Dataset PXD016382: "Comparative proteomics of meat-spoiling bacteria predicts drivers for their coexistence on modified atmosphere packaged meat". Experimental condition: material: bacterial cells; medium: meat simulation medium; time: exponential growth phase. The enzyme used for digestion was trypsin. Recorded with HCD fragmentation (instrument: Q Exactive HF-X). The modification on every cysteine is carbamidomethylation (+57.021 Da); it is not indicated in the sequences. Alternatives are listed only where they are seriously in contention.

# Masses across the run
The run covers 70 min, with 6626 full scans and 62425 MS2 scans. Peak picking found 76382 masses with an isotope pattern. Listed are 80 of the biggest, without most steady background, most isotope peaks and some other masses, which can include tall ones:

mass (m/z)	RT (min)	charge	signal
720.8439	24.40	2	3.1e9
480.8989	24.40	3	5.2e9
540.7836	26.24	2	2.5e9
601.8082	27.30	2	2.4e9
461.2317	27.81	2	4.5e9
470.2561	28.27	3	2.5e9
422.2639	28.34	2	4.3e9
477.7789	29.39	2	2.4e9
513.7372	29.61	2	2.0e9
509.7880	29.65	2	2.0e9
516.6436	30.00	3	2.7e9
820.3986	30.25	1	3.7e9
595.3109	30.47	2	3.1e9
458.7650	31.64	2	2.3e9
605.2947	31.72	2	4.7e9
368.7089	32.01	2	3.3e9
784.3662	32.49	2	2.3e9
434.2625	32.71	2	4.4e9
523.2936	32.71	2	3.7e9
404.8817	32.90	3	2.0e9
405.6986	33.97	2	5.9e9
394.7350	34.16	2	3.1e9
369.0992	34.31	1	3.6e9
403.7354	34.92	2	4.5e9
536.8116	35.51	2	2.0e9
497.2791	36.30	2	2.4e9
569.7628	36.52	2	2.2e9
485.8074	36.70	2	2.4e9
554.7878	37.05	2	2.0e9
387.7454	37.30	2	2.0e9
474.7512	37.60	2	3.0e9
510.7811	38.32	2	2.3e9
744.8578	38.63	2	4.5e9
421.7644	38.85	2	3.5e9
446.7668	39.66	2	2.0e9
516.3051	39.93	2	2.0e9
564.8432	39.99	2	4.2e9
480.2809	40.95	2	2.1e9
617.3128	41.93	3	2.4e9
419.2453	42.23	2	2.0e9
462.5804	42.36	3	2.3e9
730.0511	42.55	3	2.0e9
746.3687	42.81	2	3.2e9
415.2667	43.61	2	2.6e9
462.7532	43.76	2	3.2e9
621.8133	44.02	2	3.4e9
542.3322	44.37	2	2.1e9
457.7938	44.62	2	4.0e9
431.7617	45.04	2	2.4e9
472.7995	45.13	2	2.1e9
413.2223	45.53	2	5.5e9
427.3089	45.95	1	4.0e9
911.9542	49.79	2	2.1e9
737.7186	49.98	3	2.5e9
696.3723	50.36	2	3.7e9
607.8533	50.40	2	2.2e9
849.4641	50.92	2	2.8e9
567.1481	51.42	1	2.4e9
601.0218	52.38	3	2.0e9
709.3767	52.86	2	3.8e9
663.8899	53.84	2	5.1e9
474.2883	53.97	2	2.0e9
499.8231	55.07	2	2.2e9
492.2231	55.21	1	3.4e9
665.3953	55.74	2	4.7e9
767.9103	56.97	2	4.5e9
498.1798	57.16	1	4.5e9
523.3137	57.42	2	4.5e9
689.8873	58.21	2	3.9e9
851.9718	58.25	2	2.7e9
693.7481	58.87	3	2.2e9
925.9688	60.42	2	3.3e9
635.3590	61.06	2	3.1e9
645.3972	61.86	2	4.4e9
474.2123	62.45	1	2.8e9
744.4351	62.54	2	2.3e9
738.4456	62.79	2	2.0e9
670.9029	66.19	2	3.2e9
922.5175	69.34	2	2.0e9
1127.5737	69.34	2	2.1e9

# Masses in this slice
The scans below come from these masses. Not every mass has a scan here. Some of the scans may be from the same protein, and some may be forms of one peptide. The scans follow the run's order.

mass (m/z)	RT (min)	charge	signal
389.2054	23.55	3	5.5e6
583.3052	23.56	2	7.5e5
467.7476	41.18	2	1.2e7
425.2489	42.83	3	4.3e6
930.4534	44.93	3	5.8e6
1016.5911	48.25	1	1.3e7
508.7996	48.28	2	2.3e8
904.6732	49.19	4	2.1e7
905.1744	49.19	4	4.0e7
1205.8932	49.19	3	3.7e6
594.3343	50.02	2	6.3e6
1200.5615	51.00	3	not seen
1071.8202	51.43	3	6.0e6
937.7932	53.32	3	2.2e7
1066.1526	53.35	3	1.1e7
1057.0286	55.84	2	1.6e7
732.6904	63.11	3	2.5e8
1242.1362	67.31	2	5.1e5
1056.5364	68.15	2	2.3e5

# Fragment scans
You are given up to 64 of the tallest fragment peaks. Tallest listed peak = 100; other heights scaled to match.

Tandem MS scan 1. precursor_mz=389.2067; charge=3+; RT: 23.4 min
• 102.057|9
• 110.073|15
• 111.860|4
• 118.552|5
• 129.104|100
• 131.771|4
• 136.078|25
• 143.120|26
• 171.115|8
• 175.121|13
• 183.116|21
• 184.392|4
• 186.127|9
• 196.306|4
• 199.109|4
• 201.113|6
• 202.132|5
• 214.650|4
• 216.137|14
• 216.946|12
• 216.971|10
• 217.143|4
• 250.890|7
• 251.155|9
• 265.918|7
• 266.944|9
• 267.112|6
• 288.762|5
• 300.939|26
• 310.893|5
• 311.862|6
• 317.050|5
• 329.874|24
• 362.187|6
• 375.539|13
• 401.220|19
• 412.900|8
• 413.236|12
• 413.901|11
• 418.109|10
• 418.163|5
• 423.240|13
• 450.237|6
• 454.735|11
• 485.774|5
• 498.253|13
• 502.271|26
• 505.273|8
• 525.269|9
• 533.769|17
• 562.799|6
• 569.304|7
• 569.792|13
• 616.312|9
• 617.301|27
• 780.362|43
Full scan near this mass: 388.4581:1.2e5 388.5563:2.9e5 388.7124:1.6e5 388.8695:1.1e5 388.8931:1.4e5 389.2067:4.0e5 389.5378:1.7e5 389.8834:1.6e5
Candidate: VASKYDTPER [99%]
From: Methyltransferase domain-containing protein (RAK27_00690, A0AAW9K066)
Fragment annotation:
780.36 y6+
617.30 y5+
502.27 y4+
143.12 a2+
136.08 Imm-Y
401.22 y3+
533.77 y9++
175.12 y1+
498.25 y8++
454.74 y7++
102.06 Imm-E
171.12 b2+
450.24 internal ASKY
201.11 y3++

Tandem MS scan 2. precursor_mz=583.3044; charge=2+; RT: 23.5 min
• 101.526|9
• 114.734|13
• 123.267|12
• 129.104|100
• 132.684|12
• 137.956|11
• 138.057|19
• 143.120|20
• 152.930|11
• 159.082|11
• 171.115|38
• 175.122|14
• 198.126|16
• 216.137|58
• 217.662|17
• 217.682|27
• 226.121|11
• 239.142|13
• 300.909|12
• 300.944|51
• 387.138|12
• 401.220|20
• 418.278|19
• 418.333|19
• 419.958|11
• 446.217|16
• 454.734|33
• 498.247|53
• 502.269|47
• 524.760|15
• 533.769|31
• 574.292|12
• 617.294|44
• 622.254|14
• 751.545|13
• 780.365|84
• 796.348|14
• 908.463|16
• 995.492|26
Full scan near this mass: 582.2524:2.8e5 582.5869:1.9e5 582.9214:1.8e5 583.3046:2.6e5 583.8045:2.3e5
Same neutral mass as scan 1, at another charge and at about the same time. Recurring here: that scan's y1+, y3+, y4+, y5+, y6+, y7++, y8++ and y9++.
Candidate: VASKYDTPER [99%]
From: Methyltransferase domain-containing protein (RAK27_00690, A0AAW9K066)
Fragment annotation:
780.37 y6+
216.14 internal SK
498.25 y8++
502.27 y4+
617.29 y5+
171.12 b2+
454.73 y7++
533.77 y9++
995.49 y8+
143.12 a2+
401.22 y3+
908.46 y7+
198.13 internal SK-H2O
446.22 y7-NH3++
524.76 y9-H2O++
175.12 y1+

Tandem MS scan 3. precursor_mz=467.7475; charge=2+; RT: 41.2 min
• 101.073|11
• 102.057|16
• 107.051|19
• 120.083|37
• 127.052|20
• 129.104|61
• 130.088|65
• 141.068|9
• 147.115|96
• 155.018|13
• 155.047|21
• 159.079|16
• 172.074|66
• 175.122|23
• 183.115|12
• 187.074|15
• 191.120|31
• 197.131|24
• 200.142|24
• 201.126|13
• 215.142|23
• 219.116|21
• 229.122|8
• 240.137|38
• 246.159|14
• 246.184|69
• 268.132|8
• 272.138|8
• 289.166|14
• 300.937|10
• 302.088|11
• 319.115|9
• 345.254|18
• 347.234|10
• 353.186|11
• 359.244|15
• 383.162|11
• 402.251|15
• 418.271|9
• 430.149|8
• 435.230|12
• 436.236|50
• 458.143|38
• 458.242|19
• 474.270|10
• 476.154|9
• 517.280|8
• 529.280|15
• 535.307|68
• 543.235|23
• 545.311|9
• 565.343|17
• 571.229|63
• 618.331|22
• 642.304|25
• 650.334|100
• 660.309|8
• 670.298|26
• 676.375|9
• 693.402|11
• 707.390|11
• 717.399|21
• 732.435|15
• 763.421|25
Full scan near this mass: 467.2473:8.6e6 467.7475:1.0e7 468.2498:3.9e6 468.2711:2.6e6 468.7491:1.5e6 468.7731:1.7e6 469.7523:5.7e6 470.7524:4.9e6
Candidate: GNIDVFNR [99%]
From: Methyltransferase domain-containing protein (RAK27_00690, A0AAW9K066)
Fragment annotation:
650.33 y5+
535.31 y4+
172.07 b2+
436.24 y3+
120.08 Imm-F
763.42 y6+
175.12 y1+
155.05 b2-NH3+
289.17 y2+
383.16 b4-NH3+
268.13 b3-NH3+
272.14 y2-NH3+
Likely interfering peptide: AFVTDIGGR/2 at m/z 468.25, with b2+ 219.12, y4+ 402.25, y5+ 517.28, y6+ 618.33, y7+ 717.40

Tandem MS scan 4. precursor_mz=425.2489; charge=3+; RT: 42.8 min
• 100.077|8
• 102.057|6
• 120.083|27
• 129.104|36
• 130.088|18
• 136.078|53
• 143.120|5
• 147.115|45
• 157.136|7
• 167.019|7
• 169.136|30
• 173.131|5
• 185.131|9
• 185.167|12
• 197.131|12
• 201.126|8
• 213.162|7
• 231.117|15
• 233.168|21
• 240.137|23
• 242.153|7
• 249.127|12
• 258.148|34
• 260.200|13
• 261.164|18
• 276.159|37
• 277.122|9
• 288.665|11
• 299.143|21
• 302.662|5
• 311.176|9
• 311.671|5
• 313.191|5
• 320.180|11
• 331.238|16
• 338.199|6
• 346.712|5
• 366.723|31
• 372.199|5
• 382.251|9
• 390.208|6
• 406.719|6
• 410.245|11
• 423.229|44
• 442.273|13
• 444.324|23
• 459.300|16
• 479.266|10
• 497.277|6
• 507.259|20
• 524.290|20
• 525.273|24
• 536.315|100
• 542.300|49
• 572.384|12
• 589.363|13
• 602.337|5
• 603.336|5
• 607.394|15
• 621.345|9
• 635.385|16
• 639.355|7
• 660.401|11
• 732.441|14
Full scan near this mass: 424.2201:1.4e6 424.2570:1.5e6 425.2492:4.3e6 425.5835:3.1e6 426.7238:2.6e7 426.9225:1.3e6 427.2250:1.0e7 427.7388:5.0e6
Candidate: EKGLNPVIFEK [99%]
From: Flavocytochrome c (RAK27_07835, A0AAW9K2B2)
Fragment annotation:
536.32 y4+
542.30 b5+
147.12 y1+
423.23 y3+
276.16 y2+
129.10 y1-H2O+
258.15 b2+
366.72 y6++
169.14 internal PV-CO
120.08 Imm-F
525.27 b5-NH3+
240.14 b2-H2O+
233.17 internal IF-CO
524.29 b5-H2O+
261.16 internal IF
130.09 y1-NH3+
635.39 y5+
732.44 y6+
197.13 internal PV
249.13 internal FE-CO
185.17 internal VI-CO
320.18 b6++
410.25 b4-H2O+
277.12 internal FE
311.18 b6-H2O++
621.35 b6-H2O+
213.16 internal VI
639.36 b6+
390.21 internal IFE
102.06 a1+
311.67 b6-NH3++
372.20 internal IFE-H2O

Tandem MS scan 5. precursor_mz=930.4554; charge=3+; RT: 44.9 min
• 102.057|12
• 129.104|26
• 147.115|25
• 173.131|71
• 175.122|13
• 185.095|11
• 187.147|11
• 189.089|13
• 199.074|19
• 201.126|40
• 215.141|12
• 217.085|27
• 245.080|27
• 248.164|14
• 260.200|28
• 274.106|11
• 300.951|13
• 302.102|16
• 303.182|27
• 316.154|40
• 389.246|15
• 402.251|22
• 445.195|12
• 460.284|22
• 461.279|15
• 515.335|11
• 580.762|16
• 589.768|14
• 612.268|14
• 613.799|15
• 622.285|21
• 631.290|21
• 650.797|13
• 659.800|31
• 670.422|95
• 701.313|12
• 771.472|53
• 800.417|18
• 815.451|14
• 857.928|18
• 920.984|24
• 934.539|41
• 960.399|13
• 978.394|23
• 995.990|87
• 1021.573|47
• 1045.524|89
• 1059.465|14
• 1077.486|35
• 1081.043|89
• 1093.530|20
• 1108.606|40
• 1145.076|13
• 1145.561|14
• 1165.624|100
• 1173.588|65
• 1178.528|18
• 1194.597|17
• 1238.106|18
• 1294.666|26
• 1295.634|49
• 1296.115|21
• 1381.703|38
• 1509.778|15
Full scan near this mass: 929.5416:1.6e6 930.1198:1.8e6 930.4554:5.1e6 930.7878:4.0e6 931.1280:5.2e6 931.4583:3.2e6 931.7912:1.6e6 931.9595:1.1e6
Candidate: ESSKNESSEVTTGASEGSSYTPLAELK as its M+1 isotope [99%]
From: Flavocytochrome c (RAK27_07835, A0AAW9K2B2)
Fragment annotation:
1165.62 y11+
670.42 y6+
173.13 internal VT-CO
771.47 y7+
1021.57 y9+
934.54 y8+
1108.61 y10+
201.13 internal VT
316.15 internal SEV
1381.70 y13+
1077.49 b10+
659.80 b13-H2O++
260.20 y2+
217.09 b2+
1294.67 y12+
129.10 y1-H2O+
147.12 y1+
460.28 y4+
631.29 b12-H2O++
199.07 b2-H2O+
1178.53 b11+
580.76 b11-H2O++
1509.78 y15+
389.25 y3+
1059.47 b10-H2O+
589.77 b11++
189.09 a2+
960.40 b9-H2O+
102.06 a1+
274.11 internal SEG

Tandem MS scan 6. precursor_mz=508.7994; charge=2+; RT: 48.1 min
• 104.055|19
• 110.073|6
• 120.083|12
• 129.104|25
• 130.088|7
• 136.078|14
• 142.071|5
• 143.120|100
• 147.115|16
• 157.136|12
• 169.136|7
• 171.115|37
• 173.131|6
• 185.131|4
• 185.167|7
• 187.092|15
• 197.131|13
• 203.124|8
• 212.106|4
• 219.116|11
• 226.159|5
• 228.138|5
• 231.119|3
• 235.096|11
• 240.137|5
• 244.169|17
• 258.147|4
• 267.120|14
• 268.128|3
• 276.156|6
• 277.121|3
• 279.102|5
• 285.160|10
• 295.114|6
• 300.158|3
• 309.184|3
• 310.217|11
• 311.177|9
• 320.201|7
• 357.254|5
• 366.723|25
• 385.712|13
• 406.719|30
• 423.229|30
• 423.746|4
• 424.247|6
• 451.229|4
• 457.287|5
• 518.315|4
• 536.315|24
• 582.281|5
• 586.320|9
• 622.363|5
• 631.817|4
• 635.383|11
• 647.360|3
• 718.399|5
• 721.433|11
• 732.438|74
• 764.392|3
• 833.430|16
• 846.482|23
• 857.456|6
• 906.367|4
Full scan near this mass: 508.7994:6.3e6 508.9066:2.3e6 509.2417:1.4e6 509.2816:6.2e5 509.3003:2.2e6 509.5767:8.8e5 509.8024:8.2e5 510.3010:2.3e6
Relative to scan 4, this peptide measures about 257.14 Da lighter. The peaks in common include scan 4's y1+, y2+, y3+, y4+, y5+, y6+ and y6++. Shifted by that mass: that scan's b5+ to 285.16 (b3+ here).
Candidate: GLNPVIFEK [99%]
From: Flavocytochrome c (RAK27_07835, A0AAW9K2B2)
Fragment annotation:
143.12 a2+
732.44 y6+
171.12 b2+
423.23 y3+
129.10 y1-H2O+
366.72 y6++
536.32 y4+
846.48 y7+
147.12 y1+
197.13 internal PV
120.08 Imm-F
635.38 y5+
310.22 internal PVI
285.16 b3+
311.18 internal NPV
130.09 y1-NH3+
169.14 internal PV-CO
276.16 y2+
228.14 internal LN
457.29 internal PVIF
212.11 internal NP
423.75 y7++
258.15 y2-H2O+
277.12 internal FE

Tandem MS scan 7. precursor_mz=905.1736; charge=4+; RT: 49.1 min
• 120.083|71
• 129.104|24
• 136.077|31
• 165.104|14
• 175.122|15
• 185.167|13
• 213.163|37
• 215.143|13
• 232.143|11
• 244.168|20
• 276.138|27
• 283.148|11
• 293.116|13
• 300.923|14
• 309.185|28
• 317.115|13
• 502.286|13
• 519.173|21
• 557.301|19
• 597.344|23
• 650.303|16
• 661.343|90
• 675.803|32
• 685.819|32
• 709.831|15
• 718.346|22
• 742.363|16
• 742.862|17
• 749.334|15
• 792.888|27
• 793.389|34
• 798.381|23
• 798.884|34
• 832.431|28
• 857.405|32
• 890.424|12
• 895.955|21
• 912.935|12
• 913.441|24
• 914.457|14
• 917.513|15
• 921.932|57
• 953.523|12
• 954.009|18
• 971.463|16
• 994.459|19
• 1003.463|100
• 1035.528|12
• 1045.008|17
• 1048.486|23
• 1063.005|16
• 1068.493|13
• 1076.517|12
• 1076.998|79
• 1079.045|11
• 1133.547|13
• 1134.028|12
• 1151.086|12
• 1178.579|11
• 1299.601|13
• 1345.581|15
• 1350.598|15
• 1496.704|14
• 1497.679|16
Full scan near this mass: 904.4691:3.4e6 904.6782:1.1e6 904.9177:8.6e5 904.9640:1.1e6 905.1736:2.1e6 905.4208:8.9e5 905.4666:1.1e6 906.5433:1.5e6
Candidate: FQKEEGISDSNDLFYEETLAGGHGTNDPEM[Oxidation]LR as its M+2 isotope [90%]
From: Flavocytochrome c (RAK27_07835, A0AAW9K2B2)
Fragment annotation:
1003.46 y18++
661.34 y5+
1077.00 y19++
120.08 Imm-F
921.93 y17++
793.39 y15++ iso1
857.41 y16++
685.82 y13++
675.80 b12++
136.08 Imm-Y
832.43 b7+
792.89 y15++
276.14 b2+
597.34 y5-CH4SO+
1048.49 y9+
994.46 y18-H2O++
742.86 y14++ iso1
742.36 y14++
971.46 y18-CH4SO++
650.30 y12++
175.12 y1+
1350.60 b12+
293.12 internal YE
1068.49 y19-NH3++
215.14 internal TL
317.12 internal DSN
1133.55 y20++
1299.60 y12+
890.42 y7+

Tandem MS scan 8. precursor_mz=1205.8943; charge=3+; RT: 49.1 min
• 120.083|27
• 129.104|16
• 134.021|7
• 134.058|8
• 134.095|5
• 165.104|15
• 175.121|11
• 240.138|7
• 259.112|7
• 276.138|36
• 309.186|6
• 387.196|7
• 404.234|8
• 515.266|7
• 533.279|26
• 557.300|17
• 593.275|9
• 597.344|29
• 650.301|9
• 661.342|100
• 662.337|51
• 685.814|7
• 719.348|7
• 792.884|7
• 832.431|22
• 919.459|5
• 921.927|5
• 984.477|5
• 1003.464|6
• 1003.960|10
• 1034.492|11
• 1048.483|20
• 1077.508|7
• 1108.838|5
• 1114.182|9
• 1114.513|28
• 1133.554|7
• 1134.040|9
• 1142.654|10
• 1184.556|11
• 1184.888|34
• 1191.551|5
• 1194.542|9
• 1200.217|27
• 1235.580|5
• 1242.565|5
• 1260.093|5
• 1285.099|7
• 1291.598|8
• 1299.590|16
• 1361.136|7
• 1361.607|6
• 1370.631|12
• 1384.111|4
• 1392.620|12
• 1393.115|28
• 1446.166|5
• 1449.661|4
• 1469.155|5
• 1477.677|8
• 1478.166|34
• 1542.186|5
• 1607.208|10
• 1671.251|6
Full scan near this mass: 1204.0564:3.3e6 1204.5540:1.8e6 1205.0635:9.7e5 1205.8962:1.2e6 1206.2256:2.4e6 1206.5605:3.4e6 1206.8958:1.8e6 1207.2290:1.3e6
Candidate: FQKEEGISDSNDLFYEETLAGGHGTNDPEM[Oxidation]LR [99%]
From: Flavocytochrome c (RAK27_07835, A0AAW9K2B2)
Fragment annotation:
661.34 y5+
276.14 b2+
1184.89 p-CH4SO+++ iso1
1478.17 b27++
597.34 y5-CH4SO+
1393.12 y25++ iso1
1114.51 b19-H2O++
120.08 Imm-F
1200.22 p-NH3+++
533.28 b4+
832.43 b7+
1048.48 y9+
1299.59 y12+
1370.63 y13+
1392.62 y25++
1034.49 b9+
1184.56 p-CH4SO+++
175.12 y1+
1003.96 y18++ iso1
650.30 y12++
1114.18 y30+++
593.28 y10++
1477.68 y27++
1291.60 y23++
404.23 b3+
685.81 y13++
259.11 b2-NH3+
719.35 b6+
515.27 b4-H2O+
792.88 y15++
1003.46 y18++
1542.19 y28++
921.93 y17++
1235.58 b11+
1469.16 b27-H2O++
919.46 b8+
1242.57 y11+
1384.11 y25-NH3++

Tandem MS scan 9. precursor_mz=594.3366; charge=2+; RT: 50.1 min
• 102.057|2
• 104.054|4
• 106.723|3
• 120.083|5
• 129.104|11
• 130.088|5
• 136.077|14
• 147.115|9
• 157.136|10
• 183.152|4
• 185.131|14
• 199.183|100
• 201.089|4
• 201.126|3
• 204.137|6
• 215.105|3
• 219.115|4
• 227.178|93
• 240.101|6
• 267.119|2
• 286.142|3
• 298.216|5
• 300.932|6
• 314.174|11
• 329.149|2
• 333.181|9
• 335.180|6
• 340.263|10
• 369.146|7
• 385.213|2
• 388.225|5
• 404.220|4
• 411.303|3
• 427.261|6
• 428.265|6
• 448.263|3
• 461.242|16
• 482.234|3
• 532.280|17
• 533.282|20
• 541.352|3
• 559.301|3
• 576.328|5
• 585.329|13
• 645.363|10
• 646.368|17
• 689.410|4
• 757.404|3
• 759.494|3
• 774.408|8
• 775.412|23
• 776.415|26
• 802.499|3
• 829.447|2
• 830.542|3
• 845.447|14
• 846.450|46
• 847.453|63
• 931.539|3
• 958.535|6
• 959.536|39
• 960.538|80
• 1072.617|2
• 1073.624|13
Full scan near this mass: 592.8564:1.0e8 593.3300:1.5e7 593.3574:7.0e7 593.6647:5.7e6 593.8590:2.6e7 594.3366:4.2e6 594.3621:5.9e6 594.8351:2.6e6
Candidate: QQELIQLMGK [90%]
From: Methyltransferase domain-containing protein (RAK27_00690, A0AAW9K066)
Fragment annotation:
585.33 p-H2O++
129.10 y1-H2O+
147.12 y1+
369.15 b3-NH3+
335.18 y3+
204.14 y2+
240.10 b2-NH3+
130.09 y1-NH3+
576.33 y5+
689.41 y6+
104.05 Imm-M
448.26 y4+
482.23 b4-NH3+
559.30 y5-NH3+
802.50 y7+
931.54 y8+
102.06 Imm-E
Likely interfering peptide: ILIAEIAGAGEK/2 at m/z 592.86, with b2+ 227.18, y3+ 333.18, b3+ 340.26, y4+ 404.22, b4+ 411.30, y5+ 461.24, y6+ 532.28, y7+ 645.36, y8+ 774.41, y9+ 845.45, y10+ 958.54

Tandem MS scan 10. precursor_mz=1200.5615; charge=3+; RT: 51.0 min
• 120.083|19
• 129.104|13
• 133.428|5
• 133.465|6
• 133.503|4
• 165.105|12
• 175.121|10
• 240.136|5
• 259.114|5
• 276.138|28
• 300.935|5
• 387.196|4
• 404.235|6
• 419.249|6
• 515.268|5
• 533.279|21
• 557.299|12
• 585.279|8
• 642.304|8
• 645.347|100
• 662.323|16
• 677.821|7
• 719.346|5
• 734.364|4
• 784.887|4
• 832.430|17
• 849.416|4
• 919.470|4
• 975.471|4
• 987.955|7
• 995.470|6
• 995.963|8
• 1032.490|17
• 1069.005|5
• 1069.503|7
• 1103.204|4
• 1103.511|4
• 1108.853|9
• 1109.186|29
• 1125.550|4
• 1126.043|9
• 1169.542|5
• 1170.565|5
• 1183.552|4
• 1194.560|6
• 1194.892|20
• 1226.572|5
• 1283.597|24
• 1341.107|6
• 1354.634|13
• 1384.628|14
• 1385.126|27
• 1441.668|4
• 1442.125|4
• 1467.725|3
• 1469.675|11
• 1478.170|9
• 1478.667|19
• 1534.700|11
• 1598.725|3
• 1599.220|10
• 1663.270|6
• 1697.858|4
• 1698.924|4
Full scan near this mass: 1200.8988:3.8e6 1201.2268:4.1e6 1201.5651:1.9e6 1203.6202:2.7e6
Against scan 8, the neutral mass is about 16.00 Da lighter. Shared peaks include that scan's b2+, b3+, b4+, b6+, b7+, b8+, b27++ and y1+. Shifted by that mass, divided by the ion's charge: that scan's y5+ to 645.35, y9+ to 1032.49, y10++ to 585.28, y11+ to 1226.57, y12+ to 1283.60.
Candidate: FQKEEGISDSNDLFYEETLAGGHGTNDPEMLR [99%]
From: Flavocytochrome c (RAK27_07835, A0AAW9K2B2)
Fragment annotation:
645.35 y5+
1109.19 y30+++ iso1
276.14 b2+
1385.13 y25++ iso1
1283.60 y12+
533.28 b4+
1194.89 p-NH3+++
120.08 Imm-F
1478.67 b27++ iso1
832.43 b7+
1032.49 y9+
662.32 b5+
1384.63 y25++
1354.63 y13+
1469.68 y27++
1599.22 y29++ iso1
175.12 y1+
1108.85 y30+++
1126.04 y20++ iso1
1478.17 b27++
642.30 y12++
995.96 y18++ iso1
585.28 y10++
677.82 y13++
1069.50 y19++ iso1
419.25 y3+
1194.56 p-H2O+++
404.24 b3+
995.47 y18++
1341.11 y24++
1169.54 y10+
1226.57 y11+
719.35 b6+
259.11 b2-NH3+
515.27 b4-H2O+
1069.01 y19++
1125.55 y20++
919.47 b8+
849.42 y16++
784.89 y15++
975.47 y8+
734.36 y14++
1103.51 b10-H2O+
1467.73 y14+
1598.73 y29++

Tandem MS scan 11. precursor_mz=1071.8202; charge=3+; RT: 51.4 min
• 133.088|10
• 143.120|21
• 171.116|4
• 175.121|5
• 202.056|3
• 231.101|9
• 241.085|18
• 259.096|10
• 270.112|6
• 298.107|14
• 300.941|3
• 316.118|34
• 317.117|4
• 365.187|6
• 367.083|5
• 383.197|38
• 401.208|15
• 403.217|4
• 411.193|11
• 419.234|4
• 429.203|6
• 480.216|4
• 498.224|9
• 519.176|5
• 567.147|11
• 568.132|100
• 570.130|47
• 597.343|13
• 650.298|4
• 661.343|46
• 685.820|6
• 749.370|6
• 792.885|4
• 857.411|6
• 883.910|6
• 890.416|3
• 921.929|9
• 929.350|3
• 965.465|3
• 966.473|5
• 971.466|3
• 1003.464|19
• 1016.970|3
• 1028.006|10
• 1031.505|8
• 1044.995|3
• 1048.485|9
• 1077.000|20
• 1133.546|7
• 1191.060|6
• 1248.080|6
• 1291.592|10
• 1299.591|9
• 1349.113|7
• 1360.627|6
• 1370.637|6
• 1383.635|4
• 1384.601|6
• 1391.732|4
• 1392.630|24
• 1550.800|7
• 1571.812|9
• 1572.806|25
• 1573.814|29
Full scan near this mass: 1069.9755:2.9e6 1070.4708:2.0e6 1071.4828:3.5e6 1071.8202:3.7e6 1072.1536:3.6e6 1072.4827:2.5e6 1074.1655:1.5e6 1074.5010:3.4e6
Candidate: EEGISDSNDLFYEETLAGGHGTNDPEM[Oxidation]LR as its M+1 isotope [98%]
From: Flavocytochrome c (RAK27_07835, A0AAW9K2B2)
Fragment annotation:
661.34 y5+
316.12 b3+
1392.63 y25++
143.12 internal GI-CO
1077.00 y19++
1003.46 y18++
241.09 b2-H2O+
401.21 a4+
298.11 b3-H2O+
597.34 y5-CH4SO+
411.19 b4-H2O+
259.10 b2+
1291.59 y23++
921.93 y17++
1299.59 y12+
498.22 b5-H2O+
231.10 a2+
1048.49 y9+
1133.55 y20++
1349.11 y24++
429.20 b4+
1248.08 y22++
1360.63 y25-CH4SO++
1191.06 y21++
685.82 y13++
1370.64 y13+
857.41 y16++
175.12 y1+
1383.64 y25-H2O++
792.89 y15++
650.30 y12++
171.12 internal GI
971.47 y18-CH4SO++
1045.00 y19-CH4SO++
929.35 b9-H2O+
890.42 y7+

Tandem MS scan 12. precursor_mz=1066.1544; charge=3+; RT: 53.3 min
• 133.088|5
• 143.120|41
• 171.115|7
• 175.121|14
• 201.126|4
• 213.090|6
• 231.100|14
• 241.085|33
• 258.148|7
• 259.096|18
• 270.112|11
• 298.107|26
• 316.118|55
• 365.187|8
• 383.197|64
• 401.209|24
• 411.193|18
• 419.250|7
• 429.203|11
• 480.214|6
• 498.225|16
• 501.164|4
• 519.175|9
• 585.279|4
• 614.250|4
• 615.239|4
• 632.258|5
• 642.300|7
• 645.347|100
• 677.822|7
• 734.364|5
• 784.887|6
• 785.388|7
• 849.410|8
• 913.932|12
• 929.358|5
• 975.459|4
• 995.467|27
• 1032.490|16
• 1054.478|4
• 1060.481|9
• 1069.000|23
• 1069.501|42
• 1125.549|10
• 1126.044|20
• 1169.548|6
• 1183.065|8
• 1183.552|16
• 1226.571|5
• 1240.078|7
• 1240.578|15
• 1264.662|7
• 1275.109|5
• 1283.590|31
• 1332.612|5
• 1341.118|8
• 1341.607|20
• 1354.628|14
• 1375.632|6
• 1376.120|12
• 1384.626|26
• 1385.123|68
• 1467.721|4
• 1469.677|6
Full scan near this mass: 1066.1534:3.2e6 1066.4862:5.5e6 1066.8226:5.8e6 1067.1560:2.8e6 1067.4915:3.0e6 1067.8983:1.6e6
Against scan 10, the neutral mass is about 403.22 Da lighter. The peaks in common include that scan's y15++, y16++, y18++, y19++, y20++, y24++, y25++ and y27++. Shifted by that mass: that scan's b5+ to 259.10 (b2+ here), b6+ to 316.12 (b3+ here), b7+ to 429.20 (b4+ here).
Candidate: EEGISDSNDLFYEETLAGGHGTNDPEMLR [99%]
From: Flavocytochrome c (RAK27_07835, A0AAW9K2B2)
Fragment annotation:
645.35 y5+
1385.12 y25++ iso1
316.12 b3+
1069.50 y19++ iso1
143.12 internal GI-CO
241.09 b2-H2O+
1283.59 y12+
995.47 y18++
298.11 b3-H2O+
1384.63 y25++
401.21 a4+
1069.00 y19++
1126.04 y20++ iso1
411.19 b4-H2O+
259.10 b2+
498.23 b5-H2O+
1032.49 y9+
1240.58 y22++ iso1
1354.63 y13+
175.12 y1+
231.10 a2+
913.93 y17++
1376.12 y25-NH3++
429.20 b4+
1125.55 y20++
1060.48 p-NH3+++
1341.12 y24++
1183.07 y21++
849.41 y16++
419.25 y3+
1240.08 y22++
171.12 internal GI
677.82 y13++
642.30 y12++
785.39 y15++ iso1
258.15 internal GIS
1169.55 y10+
784.89 y15++
1469.68 y27++
213.09 internal DP
1375.63 y25-H2O++
734.36 y14++
1226.57 y11+
929.36 b9-H2O+
1467.72 y14+
201.13 internal IS
975.46 y8+
585.28 y10++

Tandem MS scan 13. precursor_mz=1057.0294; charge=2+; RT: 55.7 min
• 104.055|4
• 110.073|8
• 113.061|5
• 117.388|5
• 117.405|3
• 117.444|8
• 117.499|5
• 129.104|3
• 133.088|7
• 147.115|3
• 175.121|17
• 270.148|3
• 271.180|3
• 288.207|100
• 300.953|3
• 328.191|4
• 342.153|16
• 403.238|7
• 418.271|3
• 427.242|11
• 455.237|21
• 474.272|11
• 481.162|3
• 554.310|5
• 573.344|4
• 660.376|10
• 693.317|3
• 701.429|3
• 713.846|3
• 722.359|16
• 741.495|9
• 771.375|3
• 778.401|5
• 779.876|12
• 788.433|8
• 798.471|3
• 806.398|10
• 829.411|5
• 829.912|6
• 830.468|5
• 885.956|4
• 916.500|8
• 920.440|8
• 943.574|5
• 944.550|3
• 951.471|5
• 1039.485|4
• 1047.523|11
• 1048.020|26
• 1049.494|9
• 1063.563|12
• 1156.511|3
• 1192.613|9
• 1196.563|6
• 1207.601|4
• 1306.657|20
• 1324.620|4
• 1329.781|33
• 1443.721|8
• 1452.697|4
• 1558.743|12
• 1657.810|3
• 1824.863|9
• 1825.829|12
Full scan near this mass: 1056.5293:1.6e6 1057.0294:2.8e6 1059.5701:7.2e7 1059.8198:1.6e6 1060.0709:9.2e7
Candidate: DSYDIVIVGSGGAGMSAALEAK as its M+2 isotope [40%]; or PSLNEANGHEWVKAQFER as its M+1 isotope [10%]
More than one sequence is compatible with the scan.
From: Flavocytochrome c (RAK27_07835, A0AAW9K2B2), if the peptide is right
Fragment annotation (best match):
1048.02 p-NH3++ iso1
1047.52 p-NH3++
806.40 b7+
778.40 a7+
104.06 Imm-M
147.12 y1+
693.32 b6+
481.16 b4+

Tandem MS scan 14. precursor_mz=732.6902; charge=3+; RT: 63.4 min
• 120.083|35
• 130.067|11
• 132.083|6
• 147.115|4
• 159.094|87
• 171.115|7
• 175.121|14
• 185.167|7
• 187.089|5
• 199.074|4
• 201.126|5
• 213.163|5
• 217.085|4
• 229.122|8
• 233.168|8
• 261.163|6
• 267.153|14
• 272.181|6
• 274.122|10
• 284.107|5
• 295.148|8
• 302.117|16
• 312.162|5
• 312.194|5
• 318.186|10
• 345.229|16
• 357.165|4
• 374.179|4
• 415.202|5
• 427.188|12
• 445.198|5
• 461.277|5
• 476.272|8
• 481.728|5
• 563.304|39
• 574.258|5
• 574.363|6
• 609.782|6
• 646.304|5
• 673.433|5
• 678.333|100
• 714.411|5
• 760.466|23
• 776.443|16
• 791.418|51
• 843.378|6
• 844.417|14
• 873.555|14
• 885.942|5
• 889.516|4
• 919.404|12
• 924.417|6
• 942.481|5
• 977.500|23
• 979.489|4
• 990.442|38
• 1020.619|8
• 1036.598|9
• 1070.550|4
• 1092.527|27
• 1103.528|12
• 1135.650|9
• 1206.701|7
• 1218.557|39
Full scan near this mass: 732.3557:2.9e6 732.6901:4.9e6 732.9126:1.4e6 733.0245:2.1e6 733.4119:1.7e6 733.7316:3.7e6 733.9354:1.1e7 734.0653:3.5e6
Candidate: FFVDHSADAIDWLDSMGIR as its M+1 isotope [99%]
From: Flavocytochrome c (RAK27_07835, A0AAW9K2B2)
Fragment annotation:
678.33 y6+
159.09 Imm-W
791.42 y7+
1218.56 b11+
563.30 y5+
990.44 b9+
120.08 Imm-F
1092.53 y9+
977.50 y8+
302.12 internal DW
345.23 y3+
175.12 y1+
267.15 a2+
1103.53 b10+
919.40 b8+
274.12 internal DW-CO
229.12 internal ID
295.15 b2+
476.27 y4+
171.12 internal GI
609.78 b11++
201.13 internal ID-CO
646.30 b5+
415.20 internal IDW

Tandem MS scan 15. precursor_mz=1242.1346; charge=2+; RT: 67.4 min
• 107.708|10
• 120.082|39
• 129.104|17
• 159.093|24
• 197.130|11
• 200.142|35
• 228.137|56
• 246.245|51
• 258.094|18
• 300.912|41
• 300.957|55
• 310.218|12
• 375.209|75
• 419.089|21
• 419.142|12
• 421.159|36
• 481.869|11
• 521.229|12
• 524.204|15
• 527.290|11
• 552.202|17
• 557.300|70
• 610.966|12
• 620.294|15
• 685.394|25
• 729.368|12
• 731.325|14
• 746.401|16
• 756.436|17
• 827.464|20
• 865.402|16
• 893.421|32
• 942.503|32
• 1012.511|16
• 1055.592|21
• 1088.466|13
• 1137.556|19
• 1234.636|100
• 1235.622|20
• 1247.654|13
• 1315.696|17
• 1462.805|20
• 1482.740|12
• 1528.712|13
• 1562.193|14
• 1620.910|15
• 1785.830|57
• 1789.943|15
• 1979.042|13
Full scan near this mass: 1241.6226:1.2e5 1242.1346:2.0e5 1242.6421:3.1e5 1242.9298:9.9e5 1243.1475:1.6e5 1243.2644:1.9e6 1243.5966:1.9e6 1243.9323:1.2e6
Candidate: NIFMNQDASFFILDAAKPVLND [99%]
From: Methyltransferase domain-containing protein (RAK27_00690, A0AAW9K066)
Fragment annotation:
375.21 b3+
557.30 y5+
228.14 b2+
120.08 Imm-F
200.14 a2+
942.50 y9+
685.39 y6+
1055.59 y10+
827.46 y8+
1462.81 y13+
756.44 y7+
1012.51 b18++
1620.91 y15+
620.29 b5+
731.33 b6-NH3+
310.22 internal PVL
521.23 internal FMNQ

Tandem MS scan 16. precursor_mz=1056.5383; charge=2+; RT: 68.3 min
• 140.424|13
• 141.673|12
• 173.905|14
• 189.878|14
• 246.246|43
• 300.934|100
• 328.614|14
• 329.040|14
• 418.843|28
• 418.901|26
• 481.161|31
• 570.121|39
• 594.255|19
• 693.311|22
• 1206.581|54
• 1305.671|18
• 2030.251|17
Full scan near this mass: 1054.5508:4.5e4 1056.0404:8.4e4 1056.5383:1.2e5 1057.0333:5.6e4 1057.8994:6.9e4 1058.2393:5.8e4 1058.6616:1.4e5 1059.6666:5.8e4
Candidate: DSYDIVIVGSGGAGMSAALEAK as its M+1 isotope [60%]
From: Flavocytochrome c (RAK27_07835, A0AAW9K2B2), if the peptide is right
Fragment annotation:
1206.58 y14+
481.16 b4+
693.31 b6+
1305.67 y15+

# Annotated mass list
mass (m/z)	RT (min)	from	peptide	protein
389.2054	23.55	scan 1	VASKYDTPER	Methyltransferase domain-containing protein (A0AAW9K066)
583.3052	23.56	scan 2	VASKYDTPER	Methyltransferase domain-containing protein (A0AAW9K066)
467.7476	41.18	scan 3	GNIDVFNR	Methyltransferase domain-containing protein (A0AAW9K066)
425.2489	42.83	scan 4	EKGLNPVIFEK	Flavocytochrome c (A0AAW9K2B2)
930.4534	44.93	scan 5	ESSKNESSEVTTGASEGSSYTPLAELK as its M+1 isotope	Flavocytochrome c (A0AAW9K2B2)
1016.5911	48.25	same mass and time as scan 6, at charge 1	GLNPVIFEK	Flavocytochrome c (A0AAW9K2B2)
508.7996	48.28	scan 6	GLNPVIFEK	Flavocytochrome c (A0AAW9K2B2)
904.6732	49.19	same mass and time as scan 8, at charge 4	FQKEEGISDSNDLFYEETLAGGHGTNDPEM[Oxidation]LR	Flavocytochrome c (A0AAW9K2B2)
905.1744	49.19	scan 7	FQKEEGISDSNDLFYEETLAGGHGTNDPEM[Oxidation]LR as its M+2 isotope	Flavocytochrome c (A0AAW9K2B2)
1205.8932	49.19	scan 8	FQKEEGISDSNDLFYEETLAGGHGTNDPEM[Oxidation]LR	Flavocytochrome c (A0AAW9K2B2)
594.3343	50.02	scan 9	QQELIQLMGK	Methyltransferase domain-containing protein (A0AAW9K066)
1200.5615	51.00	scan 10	FQKEEGISDSNDLFYEETLAGGHGTNDPEMLR	Flavocytochrome c (A0AAW9K2B2)
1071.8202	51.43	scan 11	EEGISDSNDLFYEETLAGGHGTNDPEM[Oxidation]LR as its M+1 isotope	Flavocytochrome c (A0AAW9K2B2)
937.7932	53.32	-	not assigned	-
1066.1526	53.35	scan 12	EEGISDSNDLFYEETLAGGHGTNDPEMLR	Flavocytochrome c (A0AAW9K2B2)
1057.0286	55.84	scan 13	DSYDIVIVGSGGAGMSAALEAK as its M+2 isotope (only a guess)	Flavocytochrome c (A0AAW9K2B2), if the peptide is right
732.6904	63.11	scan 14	FFVDHSADAIDWLDSMGIR as its M+1 isotope	Flavocytochrome c (A0AAW9K2B2)
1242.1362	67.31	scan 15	NIFMNQDASFFILDAAKPVLND	Methyltransferase domain-containing protein (A0AAW9K066)
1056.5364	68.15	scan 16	DSYDIVIVGSGGAGMSAALEAK as its M+1 isotope (uncertain)	Flavocytochrome c (A0AAW9K2B2), if the peptide is right

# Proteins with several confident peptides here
- Scans 1, 2, 3, 9 and 15: 4 peptides of Methyltransferase domain-containing protein (RAK27_00690, A0AAW9K066). These scans cover residues 2-19, 159-168 and 184-205 of its 205 residues.
- Scans 4, 5, 6, 7, 8, 10, 11, 12 and 14: 6 peptides of Flavocytochrome c (RAK27_07835, A0AAW9K2B2). These scans cover residues 36-62, 85-95 and 117-167 of its 510 residues. Scans 13 and 16 may belong here too.